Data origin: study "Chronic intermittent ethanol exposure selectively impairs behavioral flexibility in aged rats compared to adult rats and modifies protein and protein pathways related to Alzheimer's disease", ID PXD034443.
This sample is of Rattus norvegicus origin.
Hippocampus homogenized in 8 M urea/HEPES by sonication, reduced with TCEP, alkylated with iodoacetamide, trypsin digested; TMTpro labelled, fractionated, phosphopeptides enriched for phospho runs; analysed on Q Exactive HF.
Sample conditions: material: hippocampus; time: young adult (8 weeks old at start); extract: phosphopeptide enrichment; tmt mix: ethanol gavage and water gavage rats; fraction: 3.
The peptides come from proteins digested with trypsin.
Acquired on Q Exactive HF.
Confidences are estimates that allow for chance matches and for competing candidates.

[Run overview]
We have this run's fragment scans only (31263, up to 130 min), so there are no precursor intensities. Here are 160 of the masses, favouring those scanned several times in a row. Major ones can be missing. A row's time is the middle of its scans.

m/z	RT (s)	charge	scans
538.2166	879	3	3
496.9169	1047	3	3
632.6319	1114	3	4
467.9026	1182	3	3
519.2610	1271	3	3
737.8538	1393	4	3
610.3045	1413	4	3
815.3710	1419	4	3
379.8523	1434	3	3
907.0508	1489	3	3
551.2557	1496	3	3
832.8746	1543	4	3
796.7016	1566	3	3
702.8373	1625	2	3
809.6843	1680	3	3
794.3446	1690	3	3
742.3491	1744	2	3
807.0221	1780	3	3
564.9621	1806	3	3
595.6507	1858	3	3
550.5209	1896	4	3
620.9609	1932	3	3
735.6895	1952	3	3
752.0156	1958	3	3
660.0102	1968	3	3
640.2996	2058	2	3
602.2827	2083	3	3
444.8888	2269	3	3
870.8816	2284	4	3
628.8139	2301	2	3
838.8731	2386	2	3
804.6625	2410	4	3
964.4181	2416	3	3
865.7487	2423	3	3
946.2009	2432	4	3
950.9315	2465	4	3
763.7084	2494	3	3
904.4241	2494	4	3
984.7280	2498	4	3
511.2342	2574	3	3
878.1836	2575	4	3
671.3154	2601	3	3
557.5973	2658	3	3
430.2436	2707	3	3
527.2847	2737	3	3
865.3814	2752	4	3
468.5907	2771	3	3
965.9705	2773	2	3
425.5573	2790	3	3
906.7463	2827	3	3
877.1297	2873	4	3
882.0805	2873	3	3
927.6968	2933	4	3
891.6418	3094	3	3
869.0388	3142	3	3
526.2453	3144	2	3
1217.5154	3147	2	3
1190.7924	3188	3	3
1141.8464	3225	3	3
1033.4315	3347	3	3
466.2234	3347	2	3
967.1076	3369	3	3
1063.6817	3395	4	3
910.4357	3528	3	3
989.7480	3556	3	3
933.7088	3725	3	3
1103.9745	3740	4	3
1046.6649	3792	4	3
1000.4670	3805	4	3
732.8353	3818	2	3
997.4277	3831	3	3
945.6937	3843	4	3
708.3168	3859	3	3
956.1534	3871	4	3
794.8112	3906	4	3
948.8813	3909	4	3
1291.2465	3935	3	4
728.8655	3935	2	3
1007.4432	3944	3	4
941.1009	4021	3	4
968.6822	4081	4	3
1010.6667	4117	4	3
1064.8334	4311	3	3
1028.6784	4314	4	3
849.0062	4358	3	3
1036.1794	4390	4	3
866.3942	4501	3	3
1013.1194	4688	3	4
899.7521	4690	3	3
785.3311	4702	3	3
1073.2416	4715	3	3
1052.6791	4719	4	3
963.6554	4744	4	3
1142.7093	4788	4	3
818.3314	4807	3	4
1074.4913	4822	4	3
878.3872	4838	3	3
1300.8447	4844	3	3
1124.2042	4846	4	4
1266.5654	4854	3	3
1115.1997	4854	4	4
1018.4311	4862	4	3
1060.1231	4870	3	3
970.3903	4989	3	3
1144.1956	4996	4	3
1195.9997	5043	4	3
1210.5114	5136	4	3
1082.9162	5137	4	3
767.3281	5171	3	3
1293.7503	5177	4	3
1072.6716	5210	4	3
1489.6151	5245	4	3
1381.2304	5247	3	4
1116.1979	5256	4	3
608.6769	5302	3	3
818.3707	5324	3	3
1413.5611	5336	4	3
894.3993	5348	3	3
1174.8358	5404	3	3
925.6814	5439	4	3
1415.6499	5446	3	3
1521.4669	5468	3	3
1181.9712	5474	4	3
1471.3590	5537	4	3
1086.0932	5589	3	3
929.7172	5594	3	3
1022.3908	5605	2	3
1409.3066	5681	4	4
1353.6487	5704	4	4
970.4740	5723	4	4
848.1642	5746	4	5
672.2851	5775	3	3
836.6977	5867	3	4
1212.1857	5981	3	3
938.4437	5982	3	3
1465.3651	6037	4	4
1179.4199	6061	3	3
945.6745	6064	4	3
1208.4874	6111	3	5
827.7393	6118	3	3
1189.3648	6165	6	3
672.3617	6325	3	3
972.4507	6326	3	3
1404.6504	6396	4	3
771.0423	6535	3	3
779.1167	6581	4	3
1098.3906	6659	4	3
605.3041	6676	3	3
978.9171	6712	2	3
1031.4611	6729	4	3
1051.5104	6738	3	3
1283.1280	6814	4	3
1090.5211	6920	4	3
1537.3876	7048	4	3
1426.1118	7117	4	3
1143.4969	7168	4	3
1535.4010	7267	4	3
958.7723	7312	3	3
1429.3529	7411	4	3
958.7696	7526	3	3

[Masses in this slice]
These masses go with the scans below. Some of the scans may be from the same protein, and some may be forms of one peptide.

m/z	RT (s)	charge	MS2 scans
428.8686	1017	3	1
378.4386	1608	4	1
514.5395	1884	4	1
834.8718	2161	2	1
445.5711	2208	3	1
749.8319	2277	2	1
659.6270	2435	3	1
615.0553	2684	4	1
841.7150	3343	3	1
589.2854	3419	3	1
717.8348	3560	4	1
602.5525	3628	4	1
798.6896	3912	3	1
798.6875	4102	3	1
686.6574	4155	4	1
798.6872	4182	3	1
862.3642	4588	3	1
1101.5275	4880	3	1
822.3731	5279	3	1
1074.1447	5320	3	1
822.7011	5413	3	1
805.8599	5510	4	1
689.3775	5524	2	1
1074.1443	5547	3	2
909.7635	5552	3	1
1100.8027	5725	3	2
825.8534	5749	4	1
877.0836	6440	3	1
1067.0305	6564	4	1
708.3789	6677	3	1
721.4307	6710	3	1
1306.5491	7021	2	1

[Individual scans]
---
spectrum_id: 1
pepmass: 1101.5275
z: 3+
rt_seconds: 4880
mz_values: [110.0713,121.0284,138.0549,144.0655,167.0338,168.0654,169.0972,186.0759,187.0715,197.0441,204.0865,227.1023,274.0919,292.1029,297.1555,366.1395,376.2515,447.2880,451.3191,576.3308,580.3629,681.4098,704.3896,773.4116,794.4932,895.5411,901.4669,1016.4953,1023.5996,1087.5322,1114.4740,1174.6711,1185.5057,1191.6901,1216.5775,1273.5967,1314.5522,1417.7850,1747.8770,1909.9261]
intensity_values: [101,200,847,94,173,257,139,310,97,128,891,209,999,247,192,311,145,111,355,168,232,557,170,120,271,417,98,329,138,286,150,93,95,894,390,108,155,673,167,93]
Explained peaks: 451.32 = y1 +K[TMTpro]; 580.36 = y2 +E; 681.41 = y3 +T; 794.49 = y4 +L; 895.54 = y5 +T; 1023.60 = y6 +Q; 1191.69 = y8 +PA; 1417.79 = y10 +PE; 376.25 = b1 +[TMTpro]-A; 447.29 = b2 +A; 576.33 = b3 +E; 704.39 = b4 +Q; 1114.47 = b7 +S[Phospho]QD; 1185.51 = b8 +A; 1314.55 = b9 +E; 1174.67 = y8-NH3; 773.41 = b5-H3PO4; 901.47 = b6-H3PO4; 1016.50 = b7-H3PO4; 1087.53 = b8-H3PO4; 1273.60 = b10-H3PO4; 169.10 = int AP; 187.07 = int DA; 227.10 = int PE; 297.16 = int PAQ
Peptide call: [TMTpro]-AAEQS[Phospho]QDAEGGAGEEAPEPAQTLTEK[TMTpro]
Estimated probability: 99%
Protein: non-specific serine/threonine protein kinase (Slk, A6JHQ8)

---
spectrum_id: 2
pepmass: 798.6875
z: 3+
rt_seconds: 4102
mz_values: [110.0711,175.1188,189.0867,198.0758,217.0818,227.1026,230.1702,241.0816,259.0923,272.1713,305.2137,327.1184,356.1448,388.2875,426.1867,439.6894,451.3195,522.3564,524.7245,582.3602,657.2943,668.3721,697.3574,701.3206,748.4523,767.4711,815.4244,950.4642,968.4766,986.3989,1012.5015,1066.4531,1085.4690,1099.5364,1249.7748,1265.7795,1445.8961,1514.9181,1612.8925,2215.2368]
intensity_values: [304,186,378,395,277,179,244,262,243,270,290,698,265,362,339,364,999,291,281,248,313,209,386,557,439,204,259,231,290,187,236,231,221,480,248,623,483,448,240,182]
Explained peaks: 175.12 = y1 +R; 815.42 = y7; 1012.50 = y9-H3PO4; 1099.54 = y10-H3PO4; 697.36 = b4-H3PO4; 439.69 = b5-H2O(2+); 1066.45 = b7-H2O; 110.07 = imm(H); 305.21 = tag ion
Peptide call: [TMTpro]-GHS[Phospho]ETSTLSS[Phospho]QPSIDEVR
Estimated probability: 60%
Also possible: [TMTpro]-GHSET[Phospho]STLSS[Phospho]QPSIDEVR (5%); [TMTpro]-GHS[Phospho]ETSTLS[Phospho]SQPSIDEVR (5%); something unlisted (30%)
Protein: RIKEN cDNA D430041D05 gene like (G2, A0A8I6GJS5), if the peptide is right

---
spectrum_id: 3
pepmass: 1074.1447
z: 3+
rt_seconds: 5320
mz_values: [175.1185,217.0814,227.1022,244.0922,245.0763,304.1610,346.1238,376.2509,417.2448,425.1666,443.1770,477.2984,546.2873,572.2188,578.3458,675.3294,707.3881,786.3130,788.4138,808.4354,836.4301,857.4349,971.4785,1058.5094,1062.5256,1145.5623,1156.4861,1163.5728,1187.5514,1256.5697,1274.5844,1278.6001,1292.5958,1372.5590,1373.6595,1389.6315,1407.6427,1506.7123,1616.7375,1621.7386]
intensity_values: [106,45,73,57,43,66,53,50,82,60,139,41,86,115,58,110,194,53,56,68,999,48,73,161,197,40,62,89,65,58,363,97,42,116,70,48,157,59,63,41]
Explained peaks: 175.12 = y1 +R; 304.16 = y2 +E; 417.24 = y3 +L; 546.29 = y4 +E; 675.33 = y5 +E; 788.41 = y6 +I; 1156.49 = y9 +SNS[Phospho]; 1372.56 = y11 +SE; 376.25 = b1 +[TMTpro]-A; 477.30 = b2 +T; 578.35 = b3 +T; 707.39 = b4 +E; 836.43 = b5 +E; 1062.53 = b7 +PE; 1163.57 = b8 +T; 1278.60 = b9 +D; 1407.64 = b10 +E; 1506.71 = b11 +V; 1621.74 = b12 +D; 857.43 = y7-H3PO4; 971.48 = y8-H3PO4; 1058.51 = y9-H3PO4; 1187.55 = y10-H3PO4; 1274.58 = y11-H3PO4; 1373.66 = y12-H3PO4; 1616.74 = y14-H3PO4; 1145.56 = b8-H2O; 1389.63 = b10-H2O; 808.44 = a5; 217.08 = int TD; 227.10 = int EP; 244.09 = int DQ; 245.08 = int DE; 346.12 = int ETD; 443.18 = int PETD; 572.22 = int PETDE
Peptide call: [TMTpro]-ATTEEPETDEVDQVSESNS[Phospho]IEELER
Estimated probability: 99%
Protein: non-specific serine/threonine protein kinase (Slk, A6JHQ8)

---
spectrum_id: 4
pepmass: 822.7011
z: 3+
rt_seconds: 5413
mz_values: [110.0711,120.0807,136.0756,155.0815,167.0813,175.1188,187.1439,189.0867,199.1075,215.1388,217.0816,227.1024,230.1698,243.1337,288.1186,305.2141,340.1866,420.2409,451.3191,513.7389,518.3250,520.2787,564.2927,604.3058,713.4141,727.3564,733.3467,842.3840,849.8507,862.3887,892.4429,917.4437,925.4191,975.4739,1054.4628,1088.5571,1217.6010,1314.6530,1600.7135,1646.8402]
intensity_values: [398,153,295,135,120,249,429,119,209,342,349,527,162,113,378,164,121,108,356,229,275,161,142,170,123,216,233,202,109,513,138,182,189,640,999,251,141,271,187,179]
Explained peaks: 175.12 = y1 +R; 604.31 = y5; 733.35 = y6 +E; 862.39 = y7 +E; 975.47 = y8 +I; 1088.56 = y9 +I; 1217.60 = y10 +E; 1314.65 = y11 +P; 420.24 = b1 +[TMTpro]-N[Deamidated]; 925.42 = b6-H3PO4; 1054.46 = b7-H3PO4; 340.19 = int PEI; 136.08 = imm(Y); 305.21 = tag ion
Peptide call: [TMTpro]-N[Deamidated]S[Phospho]GYDTEPEIIEETNVDR
Estimated probability: 90%
Protein: RIKEN cDNA D430041D05 gene like (G2, A0A8I6GJS5)

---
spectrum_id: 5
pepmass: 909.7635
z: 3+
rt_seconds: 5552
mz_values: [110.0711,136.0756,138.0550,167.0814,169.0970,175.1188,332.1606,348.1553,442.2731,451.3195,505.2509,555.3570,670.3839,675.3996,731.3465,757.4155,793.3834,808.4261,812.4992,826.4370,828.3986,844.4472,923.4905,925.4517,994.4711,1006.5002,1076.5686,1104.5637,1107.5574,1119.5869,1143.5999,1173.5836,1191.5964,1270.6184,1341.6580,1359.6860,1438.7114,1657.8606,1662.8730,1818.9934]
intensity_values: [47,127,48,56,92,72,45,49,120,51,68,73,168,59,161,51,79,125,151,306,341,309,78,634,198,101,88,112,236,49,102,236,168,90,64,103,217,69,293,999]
Explained peaks: 175.12 = y1 +R; 505.25 = y4 +SGW; 731.35 = y6 +PE; 828.40 = y7 +P; 925.45 = y8 +P; 442.27 = b1 +[TMTpro]-H; 555.36 = b2 +I; 670.38 = b3 +D; 757.42 = b4 +S; 844.45 = b5 +S; 1104.56 = b7 +PY; 1191.60 = b8 +S; 1359.69 = b10 +PA; 994.47 = y9-H3PO4; 1107.56 = y10-H3PO4; 1438.71 = y13-H3PO4; 826.44 = b5-H2O; 923.49 = b6-H2O; 1173.58 = b8-H2O; 1076.57 = a7; 169.10 = int PA; 332.16 = int PAY; 348.16 = int SPY; 110.07 = imm(H); 136.08 = imm(Y)
Peptide call: [TMTpro]-HIDSSPYSPAYLS[Phospho]PPPESGWR
Estimated probability: 99%
Protein: CREB-regulated transcription coactivator 2 (Crtc2, Q3LRZ1)

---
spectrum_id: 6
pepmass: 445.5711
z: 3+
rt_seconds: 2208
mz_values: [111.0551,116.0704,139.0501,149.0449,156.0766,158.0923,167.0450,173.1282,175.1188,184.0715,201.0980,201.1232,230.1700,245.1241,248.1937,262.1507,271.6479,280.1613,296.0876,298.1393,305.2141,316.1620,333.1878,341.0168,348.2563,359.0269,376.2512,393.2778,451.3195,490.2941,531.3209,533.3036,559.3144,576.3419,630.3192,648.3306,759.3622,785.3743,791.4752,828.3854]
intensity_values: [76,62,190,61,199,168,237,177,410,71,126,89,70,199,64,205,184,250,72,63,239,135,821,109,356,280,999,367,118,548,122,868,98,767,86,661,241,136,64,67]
Explained peaks: 175.12 = y1 +R; 262.15 = y2 +S; 333.19 = y3 +A; 533.30 = y5 +SL; 648.33 = y6 +D; 376.25 = b1 +[TMTpro]-A; 490.29 = b2 +N; 559.31 = b3 +S[Dehydrated]; 158.09 = y1-NH3; 245.12 = y2-NH3; 316.16 = y3-NH3; 630.32 = y6-H2O; 759.36 = y7-NH3; 828.39 = y8-NH3; 785.37 = b5-NH3; 348.26 = a1; 531.32 = a3; 156.08 = int NS[Dehydrated]-CO; 173.13 = int SL-CO; 184.07 = int NS[Dehydrated]; 201.12 = int SL; 305.21 = tag ion
Peptide call: [TMTpro]-ANS[Dehydrated]QDSLASR
Estimated probability: 90%
Protein: Microtubule-associated protein 1S (Map1s, P0C5W1)

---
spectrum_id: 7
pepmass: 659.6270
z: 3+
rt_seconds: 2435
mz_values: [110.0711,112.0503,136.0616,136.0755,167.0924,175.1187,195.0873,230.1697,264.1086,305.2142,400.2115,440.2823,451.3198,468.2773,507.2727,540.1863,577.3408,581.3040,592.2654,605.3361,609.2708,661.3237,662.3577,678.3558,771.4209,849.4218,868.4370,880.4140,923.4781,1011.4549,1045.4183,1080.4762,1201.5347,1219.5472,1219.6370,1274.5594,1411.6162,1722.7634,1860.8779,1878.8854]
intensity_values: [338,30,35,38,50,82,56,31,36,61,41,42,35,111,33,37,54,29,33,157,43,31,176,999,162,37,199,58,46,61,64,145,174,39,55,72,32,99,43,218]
Explained peaks: 175.12 = y1 +R; 581.30 = y5; 678.36 = y6 +P; 880.41 = y8 +SD; 1011.45 = y9 +M; 468.28 = b1 +[TMTpro]-Y; 605.34 = b2 +H; 662.36 = b3 +G; 400.21 = b4(2+) +H; 661.32 = y6-NH3; 1080.48 = y10-H3PO4; 609.27 = y11-H3PO4(2+); 1274.56 = y12-H3PO4; 1411.62 = y13-H3PO4; 868.44 = b5-H3PO4; 1201.53 = b8-H3PO4; 440.28 = a1; 577.34 = a2; 167.09 = int HG-CO; 195.09 = int HG; 110.07 = imm(H); 136.08 = imm(Y); 305.21 = tag ion
Peptide call: [TMTpro]-YHGHS[Phospho]MSDPGVSYR
Estimated probability: 99%
Protein: Pyruvate dehydrogenase E1 component subunit alpha, somatic form, mitochondrial (Pdha1, P26284)

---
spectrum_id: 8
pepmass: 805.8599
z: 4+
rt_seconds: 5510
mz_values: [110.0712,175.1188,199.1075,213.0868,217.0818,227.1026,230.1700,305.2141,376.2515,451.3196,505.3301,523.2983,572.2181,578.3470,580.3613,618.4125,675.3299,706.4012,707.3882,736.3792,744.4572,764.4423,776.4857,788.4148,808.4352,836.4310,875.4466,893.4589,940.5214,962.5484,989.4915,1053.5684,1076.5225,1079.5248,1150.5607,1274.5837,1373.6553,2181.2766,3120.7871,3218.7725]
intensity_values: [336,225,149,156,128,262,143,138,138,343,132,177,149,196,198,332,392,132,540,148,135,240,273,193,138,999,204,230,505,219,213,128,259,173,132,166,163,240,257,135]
The same neutral mass as scan 3, in a different charge state, but 3 min later. A modification may sit on another residue here, which would move the fragments between the two sites. Shared peaks include that scan's b1, b3, b4, b5, y1, y5 and y6.
Explained peaks: 175.12 = y1 +R; 675.33 = y5; 788.41 = y6 +I; 875.45 = y7 +S; 989.49 = y8 +N; 1076.52 = y9 +S; 376.25 = b1 +[TMTpro]-A; 578.35 = b3 +TT; 707.39 = b4 +E; 836.43 = b5 +E; 1274.58 = y11-H3PO4; 1373.66 = y12-H3PO4; 808.44 = a5; 572.22 = int PETDE; 305.21 = tag ion
Peptide call: [TMTpro]-ATTEEPETDEVDQVS[Phospho]ESNSIEELER
Estimated probability: 95%
Protein: non-specific serine/threonine protein kinase (Slk, A6JHQ8)

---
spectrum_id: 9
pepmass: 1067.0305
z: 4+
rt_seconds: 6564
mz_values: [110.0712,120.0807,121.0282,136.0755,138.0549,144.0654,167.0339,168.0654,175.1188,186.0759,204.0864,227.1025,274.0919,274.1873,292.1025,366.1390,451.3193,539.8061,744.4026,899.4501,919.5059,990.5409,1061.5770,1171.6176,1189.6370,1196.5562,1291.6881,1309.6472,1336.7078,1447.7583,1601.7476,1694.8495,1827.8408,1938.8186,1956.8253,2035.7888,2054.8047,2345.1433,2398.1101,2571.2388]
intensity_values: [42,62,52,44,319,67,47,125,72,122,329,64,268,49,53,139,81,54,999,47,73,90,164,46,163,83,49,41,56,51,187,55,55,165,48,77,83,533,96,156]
Explained peaks: 175.12 = y1 +R; 274.19 = y2 +V; 744.40 = y6; 1196.56 = y10; 1309.65 = y11 +I; 2345.14 = y20; 2571.24 = y22 +PE; 919.51 = b5; 990.54 = b6 +A; 1061.58 = b7 +A; 1189.64 = b8 +Q; 1336.71 = b9 +F; 1694.85 = b13; 1171.62 = b8-H2O; 227.10 = int PE; 110.07 = imm(H); 120.08 = imm(F); 136.08 = imm(Y)
Peptide call: [TMTpro]-KEIEDAAQFATADPEPPLEELGYHIYSSDPPFEVR
Estimated probability: 70%
Also possible: K[TMTpro]EIEDAAQFATADPEPPLEELGYHIYSSDPPFEVR (20%)
Protein: Pyruvate dehydrogenase E1 component subunit alpha, somatic form, mitochondrial (Pdha1, P26284)

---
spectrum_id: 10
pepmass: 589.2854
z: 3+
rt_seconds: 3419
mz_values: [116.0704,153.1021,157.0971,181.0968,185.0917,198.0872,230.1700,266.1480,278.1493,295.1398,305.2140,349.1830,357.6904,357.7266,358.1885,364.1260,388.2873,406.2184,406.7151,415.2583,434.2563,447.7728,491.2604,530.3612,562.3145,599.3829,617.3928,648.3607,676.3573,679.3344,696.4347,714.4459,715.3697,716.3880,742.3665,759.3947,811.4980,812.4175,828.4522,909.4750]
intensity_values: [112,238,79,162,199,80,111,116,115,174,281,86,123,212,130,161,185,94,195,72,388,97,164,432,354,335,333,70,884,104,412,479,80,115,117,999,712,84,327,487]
Explained peaks: 116.07 = y1 +P; 715.37 = y3 +K[TMTpro]S[Phospho]; 358.19 = y3(2+); 812.42 = y4 +P; 406.72 = y4(2+); 909.48 = y5 +P; 434.26 = b1 +[TMTpro]-E; 562.31 = b2 +Q; 676.36 = b3 +N; 185.09 = y2-H3PO4; 617.39 = y3-H3PO4; 349.18 = y3-H2O(2+); 714.45 = y4-H3PO4; 357.73 = y4-H3PO4(2+); 811.50 = y5-H3PO4; 759.39 = b4-H3PO4; 648.36 = a3; 530.36 = int PK[TMTpro]; 305.21 = tag ion
Peptide call: [TMTpro]-EQNT[Phospho]PPK[TMTpro]S[Phospho]P
Estimated probability: 99%
Protein: La ribonucleoprotein 4B (Larp4b, A0A8I6AUI4)

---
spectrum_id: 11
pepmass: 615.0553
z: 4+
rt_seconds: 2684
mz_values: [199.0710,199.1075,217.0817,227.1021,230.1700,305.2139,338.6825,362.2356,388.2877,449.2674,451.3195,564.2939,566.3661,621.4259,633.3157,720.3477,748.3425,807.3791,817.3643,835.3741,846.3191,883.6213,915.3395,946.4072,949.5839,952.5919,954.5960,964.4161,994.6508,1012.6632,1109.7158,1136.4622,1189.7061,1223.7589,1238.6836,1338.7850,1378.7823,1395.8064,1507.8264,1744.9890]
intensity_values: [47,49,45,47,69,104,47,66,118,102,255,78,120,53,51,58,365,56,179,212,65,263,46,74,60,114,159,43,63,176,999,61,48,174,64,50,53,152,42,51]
Explained peaks: 451.32 = y1 +K[TMTpro]; 883.62 = y2 +K[TMTpro]; 1012.66 = y3 +E; 1109.72 = y4 +P; 1223.76 = y5 +N; 1338.79 = y6 +D; 1395.81 = y7 +G; 362.24 = b1 +[TMTpro]-G; 449.27 = b2 +S; 564.29 = b3 +D; 846.32 = b5 +S[Phospho]D; 994.65 = y3-H2O; 1378.78 = y7-NH3; 1507.83 = y8-NH3; 633.32 = b4-H3PO4; 748.34 = b5-H3PO4; 835.37 = b6-H3PO4; 915.34 = b6-H2O; 964.42 = b7-H3PO4; 1136.46 = b9-H3PO4; 199.07 = int SE-H2O; 199.11 = int PE-CO; 217.08 = int SE; 227.10 = int PE; 305.21 = tag ion
Peptide call: [TMTpro]-GSDS[Phospho]DSEGDNPEK[TMTpro]K[TMTpro]
Estimated probability: 98%
Protein: Vacuolar protein sorting-associated protein 4A (Vps4a, Q793F9)

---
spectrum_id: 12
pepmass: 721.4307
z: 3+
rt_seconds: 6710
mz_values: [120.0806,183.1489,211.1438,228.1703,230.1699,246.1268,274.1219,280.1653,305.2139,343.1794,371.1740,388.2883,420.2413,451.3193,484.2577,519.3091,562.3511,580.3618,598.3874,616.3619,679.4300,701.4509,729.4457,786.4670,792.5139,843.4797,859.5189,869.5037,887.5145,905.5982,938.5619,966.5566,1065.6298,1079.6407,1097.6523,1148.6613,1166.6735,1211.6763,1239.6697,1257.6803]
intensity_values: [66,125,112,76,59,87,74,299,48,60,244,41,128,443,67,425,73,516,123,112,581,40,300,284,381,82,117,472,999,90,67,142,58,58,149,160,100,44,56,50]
Explained peaks: 451.32 = y1 +K[TMTpro]; 580.36 = y2 +E; 679.43 = y3 +V; 792.51 = y4 +I; 905.60 = y5 +I; 1065.63 = y6 +C[Carbamidomethyl]; 420.24 = b1 +[TMTpro]-D; 519.31 = b2 +V; 616.36 = b3 +P; 729.45 = b4 +L; 786.47 = b5 +G; 887.51 = b6 +T; 1097.65 = b8 +PL; 1257.68 = b9 +C[Carbamidomethyl]; 562.35 = y2-H2O; 869.50 = b6-H2O; 966.56 = b7-H2O; 1079.64 = b8-H2O; 1239.67 = b9-H2O; 701.45 = a4; 859.52 = a6; 183.15 = int PL-CO; 211.14 = int PL; 246.13 = int LC[Carbamidomethyl]-CO; 274.12 = int LC[Carbamidomethyl]; 371.17 = int PLC[Carbamidomethyl]; 484.26 = int PLC[Carbamidomethyl]I; 305.21 = tag ion
Peptide call: [TMTpro]-DVPLGTPLC[Carbamidomethyl]IIVEK[TMTpro]
Estimated probability: 99%
Protein: Dihydrolipoyllysine-residue acetyltransferase component of pyruvate dehydrogenase complex, mitochondrial (Dlat, P08461)

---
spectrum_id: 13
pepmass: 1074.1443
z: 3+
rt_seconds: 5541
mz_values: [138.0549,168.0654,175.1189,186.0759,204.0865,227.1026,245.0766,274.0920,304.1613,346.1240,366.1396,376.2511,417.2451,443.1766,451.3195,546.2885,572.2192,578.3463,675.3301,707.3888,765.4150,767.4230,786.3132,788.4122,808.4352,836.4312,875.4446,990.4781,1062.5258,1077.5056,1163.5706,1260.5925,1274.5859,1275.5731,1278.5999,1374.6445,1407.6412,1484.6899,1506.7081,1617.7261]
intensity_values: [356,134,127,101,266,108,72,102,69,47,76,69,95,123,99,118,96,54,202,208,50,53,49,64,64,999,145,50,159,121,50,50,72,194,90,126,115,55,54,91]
The same neutral mass as scan 8, at another charge. A modification may sit on another residue here, which would move the fragments between the two sites. Shared peaks include that scan's b1, b3, b4, b5, y1, y5, y6 and y7.
Explained peaks: 175.12 = y1 +R; 304.16 = y2 +E; 417.25 = y3 +L; 546.29 = y4 +E; 675.33 = y5 +E; 788.41 = y6 +I; 875.44 = y7 +S; 376.25 = b1 +[TMTpro]-A; 578.35 = b3 +TT; 707.39 = b4 +E; 836.43 = b5 +E; 1062.53 = b7 +PE; 1163.57 = b8 +T; 1278.60 = b9 +D; 1407.64 = b10 +E; 1506.71 = b11 +V; 1274.59 = y11-H3PO4; 1260.59 = b9-H2O; 808.44 = a5; 227.10 = int EP; 245.08 = int DE; 346.12 = int ETD; 443.18 = int PETD; 572.22 = int PETDE
Peptide call: [TMTpro]-ATTEEPETDEVDQVSES[Phospho]NSIEELER
Estimated probability: 60%
Also possible: [TMTpro]-ATTEEPETDEVDQVS[Phospho]ESNSIEELER (35%)
Protein: non-specific serine/threonine protein kinase (Slk, A6JHQ8)

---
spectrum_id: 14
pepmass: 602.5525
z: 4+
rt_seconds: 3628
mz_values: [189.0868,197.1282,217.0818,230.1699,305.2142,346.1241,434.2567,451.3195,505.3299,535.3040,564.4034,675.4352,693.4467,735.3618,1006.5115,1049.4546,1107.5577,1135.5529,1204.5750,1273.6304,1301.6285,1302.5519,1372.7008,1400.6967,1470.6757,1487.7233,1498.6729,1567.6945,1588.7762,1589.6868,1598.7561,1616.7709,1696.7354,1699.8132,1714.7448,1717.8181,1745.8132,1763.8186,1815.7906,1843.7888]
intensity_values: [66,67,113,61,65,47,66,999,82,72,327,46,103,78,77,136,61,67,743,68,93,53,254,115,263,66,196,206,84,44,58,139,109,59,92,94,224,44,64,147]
Explained peaks: 451.32 = y1 +K[TMTpro]; 564.40 = y2 +I; 693.45 = y3 +E; 434.26 = b1 +[TMTpro]-E; 535.30 = b2 +T; 1006.51 = b6; 1135.55 = b7 +E; 1302.55 = b8 +S[Phospho]; 1498.67 = b10 +PV; 1714.74 = b12 +SE; 1843.79 = b13 +E; 675.44 = y3-H2O; 1204.58 = b8-H3PO4; 1301.63 = b9-H3PO4; 1400.70 = b10-H3PO4; 1487.72 = b11-H3PO4; 1567.69 = b11-H2O; 1616.77 = b12-H3PO4; 1696.74 = b12-H2O; 1745.81 = b13-H3PO4; 1107.56 = a7; 1470.68 = a10; 1815.79 = a13; 189.09 = int SE-CO; 197.13 = int PV; 217.08 = int SE; 346.12 = int SEE; 305.21 = tag ion
Peptide call: [TMTpro]-ETAEDRES[Phospho]PVSEEIK[TMTpro]
Estimated probability: 95%
Protein: G protein-coupled receptor 155 (Predicted), isoform CRA_a (Gpr155, A6HM90)

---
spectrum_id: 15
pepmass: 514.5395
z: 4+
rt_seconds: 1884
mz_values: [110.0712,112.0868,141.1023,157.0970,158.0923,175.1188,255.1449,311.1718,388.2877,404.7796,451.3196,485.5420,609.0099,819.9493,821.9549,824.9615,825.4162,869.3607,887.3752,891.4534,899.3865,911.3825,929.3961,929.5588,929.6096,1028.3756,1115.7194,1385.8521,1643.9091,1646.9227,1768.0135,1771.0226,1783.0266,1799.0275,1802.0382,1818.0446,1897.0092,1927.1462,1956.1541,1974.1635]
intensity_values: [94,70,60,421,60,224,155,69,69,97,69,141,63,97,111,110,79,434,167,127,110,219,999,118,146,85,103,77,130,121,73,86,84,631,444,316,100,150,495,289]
Explained peaks: 175.12 = y1 +R; 404.78 = b2(2+) +[TMTpro]-K[TMTpro]A; 158.09 = y1-NH3; 255.14 = y2-NH3; 825.42 = y9-H3PO4; 1115.72 = b5-NH3; 1385.85 = b8-H3PO4; 1783.03 = b13-H3PO4; 112.09 = imm(R-NH3)
Peptide call: [TMTpro]-K[TMTpro]APARPSS[Phospho]ASAAPR
Estimated probability: 30%
Also possible: [TMTpro]-K[TMTpro]APARPSSAS[Phospho]AAPR (30%); [TMTpro]-K[TMTpro]APARPS[Phospho]SASAAPR (25%); something unlisted (15%)
Protein: Microtubule-associated protein 1S (Map1s, P0C5W1)

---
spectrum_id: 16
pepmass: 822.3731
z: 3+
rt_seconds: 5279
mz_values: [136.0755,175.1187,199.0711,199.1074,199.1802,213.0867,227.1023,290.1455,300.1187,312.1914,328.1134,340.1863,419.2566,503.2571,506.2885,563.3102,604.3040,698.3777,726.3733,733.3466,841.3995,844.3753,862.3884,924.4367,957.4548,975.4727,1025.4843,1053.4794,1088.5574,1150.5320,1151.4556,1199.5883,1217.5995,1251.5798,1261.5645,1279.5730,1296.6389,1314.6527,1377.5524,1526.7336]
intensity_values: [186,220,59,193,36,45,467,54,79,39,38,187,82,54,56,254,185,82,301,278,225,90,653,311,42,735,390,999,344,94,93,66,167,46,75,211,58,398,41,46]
Against scan 4, this peptide measures about 0.98 Da lighter. Recurring here: that scan's y1, y5, y6, y7, y8, y9, y10 and y11. Moved by the same mass: that scan's b1 to 419.26.
Explained peaks: 175.12 = y1 +R; 290.15 = y2 +D; 503.26 = y4 +NV; 604.30 = y5 +T; 733.35 = y6 +E; 862.39 = y7 +E; 975.47 = y8 +I; 1088.56 = y9 +I; 1217.60 = y10 +E; 1314.65 = y11 +P; 419.26 = b1 +[TMTpro]-N; 506.29 = b2 +S; 563.31 = b3 +G; 726.37 = b4 +Y; 841.40 = b5 +D; 1151.46 = b7 +T[Phospho]E; 1377.55 = b9 +PE; 844.38 = y7-H2O; 957.45 = y8-H2O; 1199.59 = y10-H2O; 1296.64 = y11-H2O; 1526.73 = y13-H3PO4; 924.44 = b6-H3PO4; 1053.48 = b7-H3PO4; 1150.53 = b8-H3PO4; 1279.57 = b9-H3PO4; 698.38 = a4; 199.11 = int EP-CO; 227.10 = int EP; 340.19 = int PEI; 136.08 = imm(Y)
Peptide call: [TMTpro]-NSGYDT[Phospho]EPEIIEETNVDR
Estimated probability: 99%
Protein: RIKEN cDNA D430041D05 gene like (G2, A0A8I6GJS5)

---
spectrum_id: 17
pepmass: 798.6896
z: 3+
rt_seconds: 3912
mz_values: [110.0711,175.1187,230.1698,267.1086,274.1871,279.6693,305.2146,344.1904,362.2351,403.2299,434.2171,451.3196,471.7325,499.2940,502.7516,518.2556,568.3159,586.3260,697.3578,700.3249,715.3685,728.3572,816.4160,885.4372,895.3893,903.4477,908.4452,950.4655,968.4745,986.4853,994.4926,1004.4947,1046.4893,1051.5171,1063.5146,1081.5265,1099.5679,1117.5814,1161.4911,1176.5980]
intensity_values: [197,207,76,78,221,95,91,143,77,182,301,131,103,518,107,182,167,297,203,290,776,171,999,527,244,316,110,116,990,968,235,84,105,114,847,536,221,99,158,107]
Explained peaks: 175.12 = y1 +R; 274.19 = y2 +V; 403.23 = y3 +E; 518.26 = y4 +D; 895.39 = y7 +PS[Phospho]I; 362.24 = b1 +[TMTpro]-G; 499.29 = b2 +H; 586.33 = b3 +S; 715.37 = b4 +E; 816.42 = b5 +T; 903.45 = b6 +S; 1004.49 = b7 +T; 502.75 = b7(2+); 1117.58 = b8 +L; 568.32 = b3-H2O; 697.36 = b4-H2O; 885.44 = b6-H2O; 986.49 = b7-H2O; 1099.57 = b8-H2O; 110.07 = imm(H); 305.21 = tag ion
Peptide call: [TMTpro]-GHSETSTLS[Phospho]SQPS[Phospho]IDEVR
Estimated probability: 55%
Also possible: [TMTpro]-GHSETSTLSS[Phospho]QPS[Phospho]IDEVR (40%)
Protein: RIKEN cDNA D430041D05 gene like (G2, A0A8I6GJS5)

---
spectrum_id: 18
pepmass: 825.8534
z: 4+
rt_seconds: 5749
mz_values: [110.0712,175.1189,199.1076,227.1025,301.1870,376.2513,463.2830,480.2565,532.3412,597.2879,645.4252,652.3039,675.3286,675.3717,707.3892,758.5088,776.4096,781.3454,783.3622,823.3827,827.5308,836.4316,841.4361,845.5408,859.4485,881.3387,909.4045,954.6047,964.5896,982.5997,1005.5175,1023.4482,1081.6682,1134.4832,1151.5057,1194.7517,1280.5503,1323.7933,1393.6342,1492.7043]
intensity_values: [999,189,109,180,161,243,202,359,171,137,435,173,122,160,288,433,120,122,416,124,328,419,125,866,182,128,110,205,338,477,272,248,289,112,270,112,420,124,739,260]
Explained peaks: 175.12 = y1 +R; 675.33 = y5; 376.25 = b1 +[TMTpro]-A; 707.39 = b4 +TTE; 836.43 = b5 +E
Peptide call: [TMTpro]-ATTEEPETDEVDQVS[Phospho]ESNS[Phospho]IEELER
Estimated probability: 20%
Also possible: [TMTpro]-ATTEEPETDEVDQVSES[Phospho]NS[Phospho]IEELER (20%); [TMTpro]-ATTEEPETDEVDQVS[Phospho]ES[Phospho]NSIEELER (10%); something unlisted (50%)
Protein: non-specific serine/threonine protein kinase (Slk, A6JHQ8), if the peptide is right
Probably mixed in: [TMTpro]-AVGLISHVLEQNQEGDAAYR (3+, m/z 825.43): 480.26 = y4; 532.34 = b3; 645.43 = b4; 652.30 = y6; 758.51 = b5; 781.35 = y7; 845.54 = b6; 909.40 = y8; 982.60 = b7; 1023.45 = y9; 1081.67 = b8; 1151.51 = y10; 1194.75 = b9; 1280.55 = y11; 1323.79 = b10; 1393.63 = y12; 1492.70 = y13

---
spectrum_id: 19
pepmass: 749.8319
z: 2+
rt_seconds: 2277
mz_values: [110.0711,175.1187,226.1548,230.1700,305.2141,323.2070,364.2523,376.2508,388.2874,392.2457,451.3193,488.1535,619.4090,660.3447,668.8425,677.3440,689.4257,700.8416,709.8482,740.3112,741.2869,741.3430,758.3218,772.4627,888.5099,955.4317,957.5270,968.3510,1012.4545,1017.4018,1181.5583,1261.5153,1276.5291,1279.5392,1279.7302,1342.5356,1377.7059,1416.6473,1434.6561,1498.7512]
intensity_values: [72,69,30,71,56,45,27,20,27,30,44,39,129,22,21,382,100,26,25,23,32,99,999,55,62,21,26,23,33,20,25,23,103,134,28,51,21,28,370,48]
Explained peaks: 175.12 = y1 +R; 758.32 = y6; 392.25 = b1 +[TMTpro]-S; 741.34 = b4 +M[Oxidation]SD; 488.15 = y3-NH3; 740.31 = y6-H2O; 741.29 = y6-NH3; 677.34 = b4-CH4SO; 364.25 = a1; 700.84 = parent-H3PO4(2+); 305.21 = tag ion
Peptide call: [TMTpro]-SM[Oxidation]SDPGVSY[Phospho]R
Estimated probability: 20%
Also possible: [TMTpro]-SM[Oxidation]SDPGVS[Phospho]YR (15%); something unlisted (65%)
Protein: Pyruvate dehydrogenase E1 component subunit alpha, somatic form, mitochondrial (Pdha1, P26284), if the peptide is right

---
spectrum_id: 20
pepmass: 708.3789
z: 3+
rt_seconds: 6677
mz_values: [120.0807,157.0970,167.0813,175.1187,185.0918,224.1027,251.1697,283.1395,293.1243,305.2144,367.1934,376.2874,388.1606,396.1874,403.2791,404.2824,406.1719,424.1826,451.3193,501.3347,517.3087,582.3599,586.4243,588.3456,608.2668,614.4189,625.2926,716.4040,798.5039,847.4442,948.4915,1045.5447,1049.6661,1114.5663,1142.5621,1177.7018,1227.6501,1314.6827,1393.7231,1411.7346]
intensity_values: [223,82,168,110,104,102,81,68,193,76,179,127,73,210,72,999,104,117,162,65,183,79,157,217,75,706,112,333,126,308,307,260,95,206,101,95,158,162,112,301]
Explained peaks: 175.12 = y1 +R; 517.31 = y5; 588.35 = y6 +A; 716.40 = y7 +Q; 847.44 = y8 +M; 948.49 = y9 +T; 1045.54 = y10 +P; 404.28 = b1 +[TMTpro]-V; 501.33 = b2 +P; 614.42 = b3 +L; 798.50 = b5 +PS; 1114.57 = y11-H3PO4; 1227.65 = y12-H3PO4; 1314.68 = y13-H3PO4; 1411.73 = y14-H3PO4; 376.29 = a1; 586.42 = a3; 157.10 = int PS-CO; 167.08 = int PS-H2O; 185.09 = int PS; 305.21 = tag ion
Peptide call: [TMTpro]-VPLPSLS[Phospho]PTMQAGTIAR
Estimated probability: 99%
Protein: Dihydrolipoyllysine-residue acetyltransferase component of pyruvate dehydrogenase complex, mitochondrial (Dlat, P08461)

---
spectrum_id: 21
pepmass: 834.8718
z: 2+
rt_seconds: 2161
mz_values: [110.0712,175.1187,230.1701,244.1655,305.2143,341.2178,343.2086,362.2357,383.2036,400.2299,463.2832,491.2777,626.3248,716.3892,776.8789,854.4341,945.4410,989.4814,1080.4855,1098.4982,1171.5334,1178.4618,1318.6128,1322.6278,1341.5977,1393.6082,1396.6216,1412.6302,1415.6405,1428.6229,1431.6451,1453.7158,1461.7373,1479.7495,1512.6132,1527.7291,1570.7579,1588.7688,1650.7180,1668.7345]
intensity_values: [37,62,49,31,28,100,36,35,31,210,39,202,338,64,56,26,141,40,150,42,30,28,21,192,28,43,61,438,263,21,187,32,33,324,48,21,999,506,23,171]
Explained peaks: 175.12 = y1 +R; 343.21 = y3 +PA; 400.23 = y4 +G; 626.32 = y6 +PE; 1178.46 = y10; 362.24 = b1 +[TMTpro]-G; 491.28 = b2 +E; 716.39 = b4 +PQ; 383.20 = y4-NH3; 1080.49 = y10-H3PO4; 945.44 = b6-H3PO4; 1171.53 = b8-H3PO4; 463.28 = a2; 1668.73 = parent; 305.21 = tag ion
Peptide call: [TMTpro]-GEPQC[Carbamidomethyl]S[Phospho]PEGPAR
Estimated probability: 99%
Protein: Potassium/sodium hyperpolarization-activated cyclic nucleotide-gated channel 2 (Hcn2, Q9JKA9)

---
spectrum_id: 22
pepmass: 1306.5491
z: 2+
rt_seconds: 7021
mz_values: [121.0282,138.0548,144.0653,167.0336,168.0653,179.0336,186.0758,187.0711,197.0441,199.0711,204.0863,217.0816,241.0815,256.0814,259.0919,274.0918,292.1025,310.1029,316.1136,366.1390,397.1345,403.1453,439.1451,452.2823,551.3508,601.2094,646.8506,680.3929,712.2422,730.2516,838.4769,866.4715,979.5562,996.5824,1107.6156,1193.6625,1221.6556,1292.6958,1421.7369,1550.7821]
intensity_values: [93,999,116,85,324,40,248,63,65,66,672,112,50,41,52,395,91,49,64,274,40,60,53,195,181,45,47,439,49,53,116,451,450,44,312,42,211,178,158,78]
Explained peaks: 452.28 = b1 +[TMTpro]-F; 551.35 = b2 +V; 680.39 = b3 +E; 866.47 = b4 +W; 979.56 = b5 +L; 1107.62 = b6 +Q; 1221.66 = b7 +N; 1292.70 = b8 +A; 1421.74 = b9 +E; 1550.78 = b10 +E; 217.08 = y2-H2O; 403.15 = y4-H2O; 838.48 = a4; 1193.66 = a7; 316.11 = int EGE
Peptide call: [TMTpro]-FVEWLQNAEEES[Phospho]ESEGEES
Estimated probability: 60%
Also possible: [TMTpro]-FVEWLQNAEEESES[Phospho]EGEES (35%)
Protein: eIF5-mimic protein 1 (Bzw2, Q9WTT7)

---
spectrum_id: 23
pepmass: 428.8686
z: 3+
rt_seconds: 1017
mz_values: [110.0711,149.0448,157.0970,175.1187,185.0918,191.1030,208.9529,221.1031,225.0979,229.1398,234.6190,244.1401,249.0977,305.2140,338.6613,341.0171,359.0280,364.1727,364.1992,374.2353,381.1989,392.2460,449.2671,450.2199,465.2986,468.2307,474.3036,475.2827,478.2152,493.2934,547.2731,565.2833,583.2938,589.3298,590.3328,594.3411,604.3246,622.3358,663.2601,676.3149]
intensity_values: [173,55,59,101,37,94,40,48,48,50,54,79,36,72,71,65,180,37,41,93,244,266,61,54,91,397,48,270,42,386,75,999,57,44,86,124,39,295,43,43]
Explained peaks: 175.12 = y1 +R; 663.26 = y5; 392.25 = b1 +[TMTpro]-S; 493.29 = b2 +T; 622.34 = b3 +E; 244.14 = y2-H3PO4; 381.20 = y3-H3PO4; 191.10 = y3-H3PO4(2+); 468.23 = y4-H3PO4; 234.62 = y4-H3PO4(2+); 565.28 = y5-H3PO4; 475.28 = b2-H2O; 604.32 = b3-H2O; 465.30 = a2; 594.34 = a3; 157.10 = int PS-CO; 185.09 = int PS; 225.10 = int SH; 110.07 = imm(H); 305.21 = tag ion
Peptide call: [TMTpro]-STEPSHS[Phospho]R
Estimated probability: 99%
Protein: Voltage-dependent calcium channel gamma-2 subunit (Cacng2, Q71RJ2)

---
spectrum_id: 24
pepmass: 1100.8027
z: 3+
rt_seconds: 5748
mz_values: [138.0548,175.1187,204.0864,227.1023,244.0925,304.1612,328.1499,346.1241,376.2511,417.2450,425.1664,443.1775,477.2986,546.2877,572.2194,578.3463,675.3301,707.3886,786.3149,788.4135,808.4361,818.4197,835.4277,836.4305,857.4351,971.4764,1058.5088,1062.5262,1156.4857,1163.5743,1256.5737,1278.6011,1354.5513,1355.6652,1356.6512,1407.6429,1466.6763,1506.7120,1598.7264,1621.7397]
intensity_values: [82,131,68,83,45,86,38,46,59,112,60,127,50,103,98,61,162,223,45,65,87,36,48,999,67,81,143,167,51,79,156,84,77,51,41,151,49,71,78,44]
Compared with scan 3, the neutral mass is about 79.97 Da heavier. Shared peaks include scan 3's b12, y1, y2, y3, y4, y5, y6 and y9.
Explained peaks: 175.12 = y1 +R; 304.16 = y2 +E; 417.25 = y3 +L; 546.29 = y4 +E; 675.33 = y5 +E; 788.41 = y6 +I; 1156.49 = y9 +SNS[Phospho]; 376.25 = b1 +[TMTpro]-A; 477.30 = b2 +T; 578.35 = b3 +T; 707.39 = b4 +E; 836.43 = b5 +E; 1062.53 = b7 +PE; 1163.57 = b8 +T; 1278.60 = b9 +D; 1407.64 = b10 +E; 1506.71 = b11 +V; 1621.74 = b12 +D; 857.44 = y7-H3PO4; 971.48 = y8-H3PO4; 1058.51 = y9-H3PO4; 1354.55 = y11-H3PO4; 818.42 = b5-H2O; 808.44 = a5; 227.10 = int EP; 244.09 = int DQ; 328.15 = int PET; 346.12 = int ETD; 443.18 = int PETD; 572.22 = int PETDE
Peptide call: [TMTpro]-ATTEEPETDEVDQVS[Phospho]ESNS[Phospho]IEELER
Estimated probability: 98%
Protein: non-specific serine/threonine protein kinase (Slk, A6JHQ8)

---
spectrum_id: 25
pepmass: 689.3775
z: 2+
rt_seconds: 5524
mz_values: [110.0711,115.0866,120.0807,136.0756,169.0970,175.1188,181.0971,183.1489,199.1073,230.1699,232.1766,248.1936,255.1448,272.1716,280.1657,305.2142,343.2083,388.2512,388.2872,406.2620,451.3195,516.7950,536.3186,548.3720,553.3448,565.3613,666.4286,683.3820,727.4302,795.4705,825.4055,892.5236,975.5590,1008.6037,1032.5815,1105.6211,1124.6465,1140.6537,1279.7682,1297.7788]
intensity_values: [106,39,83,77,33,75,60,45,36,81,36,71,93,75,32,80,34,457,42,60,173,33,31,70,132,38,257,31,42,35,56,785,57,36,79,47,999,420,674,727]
Explained peaks: 175.12 = y1 +R; 272.17 = y2 +P; 343.21 = y3 +A; 553.34 = y5 +PL; 666.43 = y6 +L; 795.47 = y7 +E; 892.52 = y8 +P; 825.41 = b4; 255.14 = y2-NH3; 536.32 = y5-NH3; 727.43 = b4-H3PO4; 1008.60 = b7-H3PO4; 305.21 = tag ion
Peptide call: [TMTpro]-T[Phospho]PELPLAPR
Estimated probability: 99%
Protein: Nuclear receptor co-repressor 2 (Ncor2, A0A0G2JU91)

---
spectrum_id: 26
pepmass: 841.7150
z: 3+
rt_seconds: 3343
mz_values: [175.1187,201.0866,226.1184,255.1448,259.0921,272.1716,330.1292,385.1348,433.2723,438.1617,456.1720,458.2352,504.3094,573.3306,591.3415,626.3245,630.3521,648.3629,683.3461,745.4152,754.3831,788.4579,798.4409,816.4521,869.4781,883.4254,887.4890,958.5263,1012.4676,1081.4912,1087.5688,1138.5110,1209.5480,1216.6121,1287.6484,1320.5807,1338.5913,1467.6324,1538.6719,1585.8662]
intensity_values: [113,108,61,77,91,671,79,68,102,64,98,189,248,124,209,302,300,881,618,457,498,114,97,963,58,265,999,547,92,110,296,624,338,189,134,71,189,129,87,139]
Explained peaks: 175.12 = y1 +R; 272.17 = y2 +P; 458.24 = y4 +GE; 626.32 = y6 +PA; 683.35 = y7 +G; 754.38 = y8 +A; 883.43 = y9 +E; 1012.47 = y10 +E; 433.27 = b2 +[TMTpro]-GA; 504.31 = b3 +A; 591.34 = b4 +S; 648.36 = b5 +G; 745.42 = b6 +P; 816.45 = b7 +A; 887.49 = b8 +A; 958.53 = b9 +A; 1087.57 = b10 +E; 1216.61 = b11 +E; 1287.65 = b12 +A; 255.14 = y2-NH3; 1081.49 = y11-H3PO4; 1138.51 = y12-H3PO4; 1209.55 = y13-H3PO4; 1338.59 = y14-H3PO4; 1467.63 = y15-H3PO4; 1538.67 = y16-H3PO4; 573.33 = b4-H2O; 630.35 = b5-H2O; 798.44 = b7-H2O; 869.48 = b8-H2O; 788.46 = a7; 201.09 = int AE; 226.12 = int GPA; 259.09 = int EE; 330.13 = int AEE
Peptide call: [TMTpro]-GAASGPAAAEEAGS[Phospho]EEAGPAGEPR
Estimated probability: 99%
Protein: Potassium/sodium hyperpolarization-activated cyclic nucleotide-gated channel 2 (Hcn2, Q9JKA9)

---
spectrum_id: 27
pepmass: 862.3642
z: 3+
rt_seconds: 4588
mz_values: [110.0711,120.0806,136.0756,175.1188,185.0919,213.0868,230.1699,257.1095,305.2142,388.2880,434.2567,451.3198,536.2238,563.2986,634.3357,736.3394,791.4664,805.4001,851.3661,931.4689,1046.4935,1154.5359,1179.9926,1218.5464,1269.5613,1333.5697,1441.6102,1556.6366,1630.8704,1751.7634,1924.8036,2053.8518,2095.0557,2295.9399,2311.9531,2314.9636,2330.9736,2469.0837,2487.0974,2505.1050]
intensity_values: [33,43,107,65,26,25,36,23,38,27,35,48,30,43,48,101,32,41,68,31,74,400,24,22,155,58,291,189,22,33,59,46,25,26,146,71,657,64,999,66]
Explained peaks: 175.12 = y1 +R; 536.22 = y4 +SNC[Carbamidomethyl]; 736.34 = y6 +SL; 851.37 = y7 +D; 1154.54 = y9 +FR; 1269.56 = y10 +D; 1441.61 = y12 +GD; 1556.64 = y13 +D; 434.26 = b1 +[TMTpro]-E; 563.30 = b2 +E; 634.34 = b3 +A; 1924.80 = y17-H3PO4; 2053.85 = y18-H3PO4; 931.47 = b6-H3PO4; 1046.49 = b7-H3PO4; 1218.55 = b9-H3PO4; 1333.57 = b10-H3PO4; 1751.76 = b13-H3PO4; 120.08 = imm(F); 305.21 = tag ion
Peptide call: [TMTpro]-EEALS[Phospho]DDGDDFRDSLSNC[Carbamidomethyl]R
Estimated probability: 99%
Protein: XPC complex subunit, DNA damage recognition and repair factor (Xpc, D4A3D8)

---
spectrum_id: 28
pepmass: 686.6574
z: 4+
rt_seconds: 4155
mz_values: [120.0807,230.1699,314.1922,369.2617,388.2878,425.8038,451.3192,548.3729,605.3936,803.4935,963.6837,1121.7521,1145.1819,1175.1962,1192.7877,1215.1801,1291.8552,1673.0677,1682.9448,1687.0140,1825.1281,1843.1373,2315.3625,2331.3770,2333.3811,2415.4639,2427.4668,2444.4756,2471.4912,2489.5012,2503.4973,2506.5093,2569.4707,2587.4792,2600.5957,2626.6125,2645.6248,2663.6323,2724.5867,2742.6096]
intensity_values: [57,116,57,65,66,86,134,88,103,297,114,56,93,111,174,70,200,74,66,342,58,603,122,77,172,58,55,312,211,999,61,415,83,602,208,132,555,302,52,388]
Explained peaks: 451.32 = y1 +K[TMTpro]; 548.37 = y2 +P; 605.39 = y3 +G; 803.49 = y5 +PT; 369.26 = b1(2+) +[TMTpro]-K[TMTpro]; 425.80 = b2(2+) +L; 963.68 = b3 +I; 1121.75 = b5 +GT; 1192.79 = b6 +A; 1291.86 = b7 +V; 1673.07 = b10 +PQR; 1682.94 = y14-H3PO4; 1843.14 = b12-H3PO4
Peptide call: [TMTpro]-K[TMTpro]LIGTAVPQRTS[Phospho]PTGPK[TMTpro]
Estimated probability: 85%
Also possible: [TMTpro]-K[TMTpro]LIGTAVPQRT[Phospho]SPTGPK[TMTpro] (10%)
Protein: Microtubule-associated protein RP/EB family member 3 (Mapre3, Q5XIT1)

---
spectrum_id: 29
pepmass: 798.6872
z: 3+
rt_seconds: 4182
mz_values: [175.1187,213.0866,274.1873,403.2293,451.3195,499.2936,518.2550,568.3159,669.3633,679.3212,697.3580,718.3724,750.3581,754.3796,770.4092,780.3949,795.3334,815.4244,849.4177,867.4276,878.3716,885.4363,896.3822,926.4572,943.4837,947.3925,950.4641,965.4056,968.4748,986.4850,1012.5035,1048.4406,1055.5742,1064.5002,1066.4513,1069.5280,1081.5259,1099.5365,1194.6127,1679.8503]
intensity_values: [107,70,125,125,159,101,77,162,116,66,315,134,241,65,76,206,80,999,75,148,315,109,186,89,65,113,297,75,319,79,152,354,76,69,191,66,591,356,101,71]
Explained peaks: 175.12 = y1 +R; 274.19 = y2 +V; 403.23 = y3 +E; 518.26 = y4 +D; 718.37 = y6 +SI; 815.42 = y7 +P; 943.48 = y8 +Q; 499.29 = b2 +[TMTpro]-GH; 795.33 = b4 +S[Phospho]E; 896.38 = b5 +T; 926.46 = y8-NH3; 1012.50 = y9-H3PO4; 1099.54 = y10-H3PO4; 568.32 = b3-H3PO4; 697.36 = b4-H3PO4; 878.37 = b5-H2O; 885.44 = b6-H3PO4; 965.41 = b6-H2O; 986.49 = b7-H3PO4; 1066.45 = b7-H2O
Peptide call: [TMTpro]-GHS[Phospho]ETSTLSS[Phospho]QPSIDEVR
Estimated probability: 95%
Also possible: [TMTpro]-GHS[Phospho]ETSTLS[Phospho]SQPSIDEVR (5%)
Protein: RIKEN cDNA D430041D05 gene like (G2, A0A8I6GJS5)

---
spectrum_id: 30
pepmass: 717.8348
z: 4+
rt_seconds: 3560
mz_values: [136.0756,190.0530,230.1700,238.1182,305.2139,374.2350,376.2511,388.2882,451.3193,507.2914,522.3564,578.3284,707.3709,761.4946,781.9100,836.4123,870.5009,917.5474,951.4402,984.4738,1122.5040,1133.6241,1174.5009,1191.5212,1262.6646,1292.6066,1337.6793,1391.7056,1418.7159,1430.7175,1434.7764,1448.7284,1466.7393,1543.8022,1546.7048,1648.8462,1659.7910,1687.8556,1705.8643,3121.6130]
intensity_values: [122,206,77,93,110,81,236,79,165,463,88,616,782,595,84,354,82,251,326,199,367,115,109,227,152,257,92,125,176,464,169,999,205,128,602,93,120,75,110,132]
Explained peaks: 451.32 = y1 +K[TMTpro]; 761.49 = y4 +PGR; 1546.70 = y11; 1659.79 = y12 +I; 376.25 = b1 +[TMTpro]-A; 507.29 = b2 +M; 578.33 = b3 +A; 707.37 = b4 +E; 836.41 = b5 +E; 951.44 = b6 +D; 1122.50 = b8 +NG; 917.55 = y6-H3PO4; 1133.62 = y8-H3PO4; 1262.66 = y9-H3PO4; 1391.71 = y10-H3PO4; 1448.73 = y11-H3PO4; 1648.85 = y13-H3PO4; 1705.86 = y14-H3PO4; 1191.52 = b9-H2O; 305.21 = tag ion
Peptide call: [TMTpro]-AMAEEDNGSIGEETDSS[Phospho]PGRK[TMTpro]
Estimated probability: 75%
Also possible: [TMTpro]-AMAEEDNGSIGEETDS[Phospho]SPGRK[TMTpro] (20%)
Protein: Stromal interaction molecule 1 (Stim1, P84903)

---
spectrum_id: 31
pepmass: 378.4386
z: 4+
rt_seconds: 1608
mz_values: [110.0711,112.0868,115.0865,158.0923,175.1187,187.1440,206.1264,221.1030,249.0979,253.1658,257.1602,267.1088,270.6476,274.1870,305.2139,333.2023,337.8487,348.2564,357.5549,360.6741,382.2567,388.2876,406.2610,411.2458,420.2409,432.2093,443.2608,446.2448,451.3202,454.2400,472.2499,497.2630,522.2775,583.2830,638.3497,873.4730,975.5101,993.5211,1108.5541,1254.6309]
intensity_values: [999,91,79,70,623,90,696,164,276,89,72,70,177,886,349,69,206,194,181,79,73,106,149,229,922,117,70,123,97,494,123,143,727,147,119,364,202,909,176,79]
Explained peaks: 175.12 = y1 +R; 274.19 = y2 +V; 411.25 = y3 +H; 206.13 = y3(2+); 270.65 = y4(2+) +E; 420.24 = b1 +[TMTpro]-D; 158.09 = y1-NH3; 257.16 = y2-NH3; 522.28 = y4-H2O; 993.52 = y8-H3PO4; 497.26 = y8-H3PO4(2+); 873.47 = b5-H3PO4; 249.10 = int EH-H2O; 267.11 = int EH; 110.07 = imm(H); 112.09 = imm(R-NH3); 305.21 = tag ion
Peptide call: [TMTpro]-DLRS[Phospho]DEHVR
Estimated probability: 99%
Protein: Rho-related GTP-binding protein RhoB (Rhob, P62747)

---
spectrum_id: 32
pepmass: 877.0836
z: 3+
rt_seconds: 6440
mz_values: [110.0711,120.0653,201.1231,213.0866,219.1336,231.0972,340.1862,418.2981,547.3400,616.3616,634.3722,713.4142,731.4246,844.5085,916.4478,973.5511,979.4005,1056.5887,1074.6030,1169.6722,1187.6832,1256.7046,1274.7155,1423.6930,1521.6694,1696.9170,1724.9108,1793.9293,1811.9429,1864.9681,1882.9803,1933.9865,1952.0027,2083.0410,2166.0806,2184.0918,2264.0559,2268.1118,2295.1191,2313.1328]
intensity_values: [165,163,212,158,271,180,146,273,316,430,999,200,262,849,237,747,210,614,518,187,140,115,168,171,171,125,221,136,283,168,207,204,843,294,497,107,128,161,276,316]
Explained peaks: 120.07 = y1 +T; 219.13 = y2 +V; 418.30 = b1 +[TMTpro]-I; 547.34 = b2 +E; 634.37 = b3 +S; 731.42 = b4 +P; 844.51 = b5 +L; 973.55 = b6 +E; 1074.60 = b7 +T; 1187.68 = b8 +L; 1274.72 = b9 +S; 1724.91 = b13; 201.12 = y2-H2O; 616.36 = b3-H2O; 713.41 = b4-H2O; 1056.59 = b7-H2O; 1169.67 = b8-H2O; 1256.70 = b9-H2O; 1793.93 = b14-H3PO4; 1864.97 = b15-H3PO4; 1952.00 = b16-H3PO4; 2083.04 = b17-H3PO4; 2184.09 = b18-H3PO4; 2264.06 = b18-H2O; 2313.13 = b19-H3PO4; 1696.92 = a13; 213.09 = int ET-H2O; 231.10 = int ET; 340.19 = int PLE; 110.07 = imm(H)
Peptide call: [TMTpro]-IESPLETLSAQNHS[Phospho]ASMTEVT
Estimated probability: 45%
Also possible: [TMTpro]-IESPLETLSAQNHSAS[Phospho]MTEVT (40%); [TMTpro]-IESPLETLSAQNHSASMT[Phospho]EVT (5%)
Protein: Phospholipid phosphatase-related protein type 1 (Plppr1, Q6WAY2)

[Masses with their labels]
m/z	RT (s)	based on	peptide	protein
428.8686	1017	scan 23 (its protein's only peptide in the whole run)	[TMTpro]-STEPSHS[Phospho]R	Cacng2 (rests on one peptide)
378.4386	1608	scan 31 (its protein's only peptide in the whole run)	[TMTpro]-DLRS[Phospho]DEHVR	Rhob (rests on one peptide)
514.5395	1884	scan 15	[TMTpro]-K[TMTpro]APARPSS[Phospho]ASAAPR (site uncertain)	Map1s
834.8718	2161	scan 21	[TMTpro]-GEPQC[Carbamidomethyl]S[Phospho]PEGPAR	Hcn2
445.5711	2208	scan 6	[TMTpro]-ANS[Dehydrated]QDSLASR	Map1s
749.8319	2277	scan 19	[TMTpro]-SM[Oxidation]SDPGVSY[Phospho]R (only a guess)	Pdha1, if the peptide is right
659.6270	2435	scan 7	[TMTpro]-YHGHS[Phospho]MSDPGVSYR	Pdha1
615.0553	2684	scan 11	[TMTpro]-GSDS[Phospho]DSEGDNPEK[TMTpro]K[TMTpro]	Vps4a
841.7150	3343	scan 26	[TMTpro]-GAASGPAAAEEAGS[Phospho]EEAGPAGEPR	Hcn2
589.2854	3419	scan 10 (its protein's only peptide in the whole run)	[TMTpro]-EQNT[Phospho]PPK[TMTpro]S[Phospho]P	Larp4b (rests on one peptide)
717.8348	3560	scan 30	[TMTpro]-AMAEEDNGSIGEETDSS[Phospho]PGRK[TMTpro] (site uncertain)	Stim1
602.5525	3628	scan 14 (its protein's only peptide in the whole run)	[TMTpro]-ETAEDRES[Phospho]PVSEEIK[TMTpro]	Gpr155 (rests on one peptide)
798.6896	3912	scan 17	[TMTpro]-GHSETSTLS[Phospho]SQPS[Phospho]IDEVR (site uncertain)	RIKEN cDNA D430041D05 gene like (A0A8I6GJS5)
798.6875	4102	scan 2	[TMTpro]-GHS[Phospho]ETSTLSS[Phospho]QPSIDEVR (uncertain)	RIKEN cDNA D430041D05 gene like (A0A8I6GJS5), if the peptide is right
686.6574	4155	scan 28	[TMTpro]-K[TMTpro]LIGTAVPQRTS[Phospho]PTGPK[TMTpro] (site uncertain)	Mapre3
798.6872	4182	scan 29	[TMTpro]-GHS[Phospho]ETSTLSS[Phospho]QPSIDEVR (site uncertain)	RIKEN cDNA D430041D05 gene like (A0A8I6GJS5)
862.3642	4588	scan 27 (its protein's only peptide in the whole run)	[TMTpro]-EEALS[Phospho]DDGDDFRDSLSNC[Carbamidomethyl]R	Xpc (rests on one peptide)
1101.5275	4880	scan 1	[TMTpro]-AAEQS[Phospho]QDAEGGAGEEAPEPAQTLTEK[TMTpro]	Slk
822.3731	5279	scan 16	[TMTpro]-NSGYDT[Phospho]EPEIIEETNVDR	RIKEN cDNA D430041D05 gene like (A0A8I6GJS5)
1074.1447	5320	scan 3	[TMTpro]-ATTEEPETDEVDQVSESNS[Phospho]IEELER	Slk
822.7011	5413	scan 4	[TMTpro]-N[Deamidated]S[Phospho]GYDTEPEIIEETNVDR	RIKEN cDNA D430041D05 gene like (A0A8I6GJS5)
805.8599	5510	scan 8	[TMTpro]-ATTEEPETDEVDQVS[Phospho]ESNSIEELER	Slk
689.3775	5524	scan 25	[TMTpro]-T[Phospho]PELPLAPR	Ncor2
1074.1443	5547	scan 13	[TMTpro]-ATTEEPETDEVDQVSES[Phospho]NSIEELER (site uncertain)	Slk
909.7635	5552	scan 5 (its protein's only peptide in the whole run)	[TMTpro]-HIDSSPYSPAYLS[Phospho]PPPESGWR	Crtc2 (rests on one peptide)
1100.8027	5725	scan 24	[TMTpro]-ATTEEPETDEVDQVS[Phospho]ESNS[Phospho]IEELER	Slk
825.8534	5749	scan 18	[TMTpro]-ATTEEPETDEVDQVS[Phospho]ESNS[Phospho]IEELER (only a guess)	Slk, if the peptide is right
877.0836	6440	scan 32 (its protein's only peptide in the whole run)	[TMTpro]-IESPLETLSAQNHS[Phospho]ASMTEVT (site uncertain)	Plppr1 (rests on one peptide)
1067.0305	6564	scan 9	[TMTpro]-KEIEDAAQFATADPEPPLEELGYHIYSSDPPFEVR (site uncertain)	Pdha1
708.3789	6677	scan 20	[TMTpro]-VPLPSLS[Phospho]PTMQAGTIAR	Dlat
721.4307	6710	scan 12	[TMTpro]-DVPLGTPLC[Carbamidomethyl]IIVEK[TMTpro]	Dlat
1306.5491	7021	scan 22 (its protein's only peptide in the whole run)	[TMTpro]-FVEWLQNAEEES[Phospho]ESEGEES (site uncertain)	Bzw2 (rests on one peptide)

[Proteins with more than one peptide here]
- Scans 1, 3, 8, 13 and 24: 2 peptides of non-specific serine/threonine protein kinase (Slk, A6JHQ8). These scans cover residues 559-584 and 631-655 of its 1234 residues. Scan 18 may belong here too.
- Scans 4, 16, 17 and 29: 2 peptides of RIKEN cDNA D430041D05 gene like (G2, A0A8I6GJS5). These scans cover residues 1801-1818 and 1833-1850 of its 2148 residues. Scan 2 may belong here too.
- Scans 6 and 15: 2 peptides of Microtubule-associated protein 1S (Map1s, P0C5W1). These scans cover residues 460-469 and 778-791 of its 972 residues.
- Scans 7 and 9: 2 peptides of Pyruvate dehydrogenase E1 component subunit alpha, somatic form, mitochondrial (Pdha1, P26284). These scans cover residues 289-302 and 344-378 of its 390 residues. Scan 19 may belong here too.
- Scans 12 and 20: 2 peptides of Dihydrolipoyllysine-residue acetyltransferase component of pyruvate dehydrogenase complex, mitochondrial (Dlat, P08461). These scans cover residues 85-101 and 273-286 of its 632 residues.
- Scans 21 and 26: 2 peptides of Potassium/sodium hyperpolarization-activated cyclic nucleotide-gated channel 2 (Hcn2, Q9JKA9). These scans cover residues 85-96 and 106-129 of its 863 residues.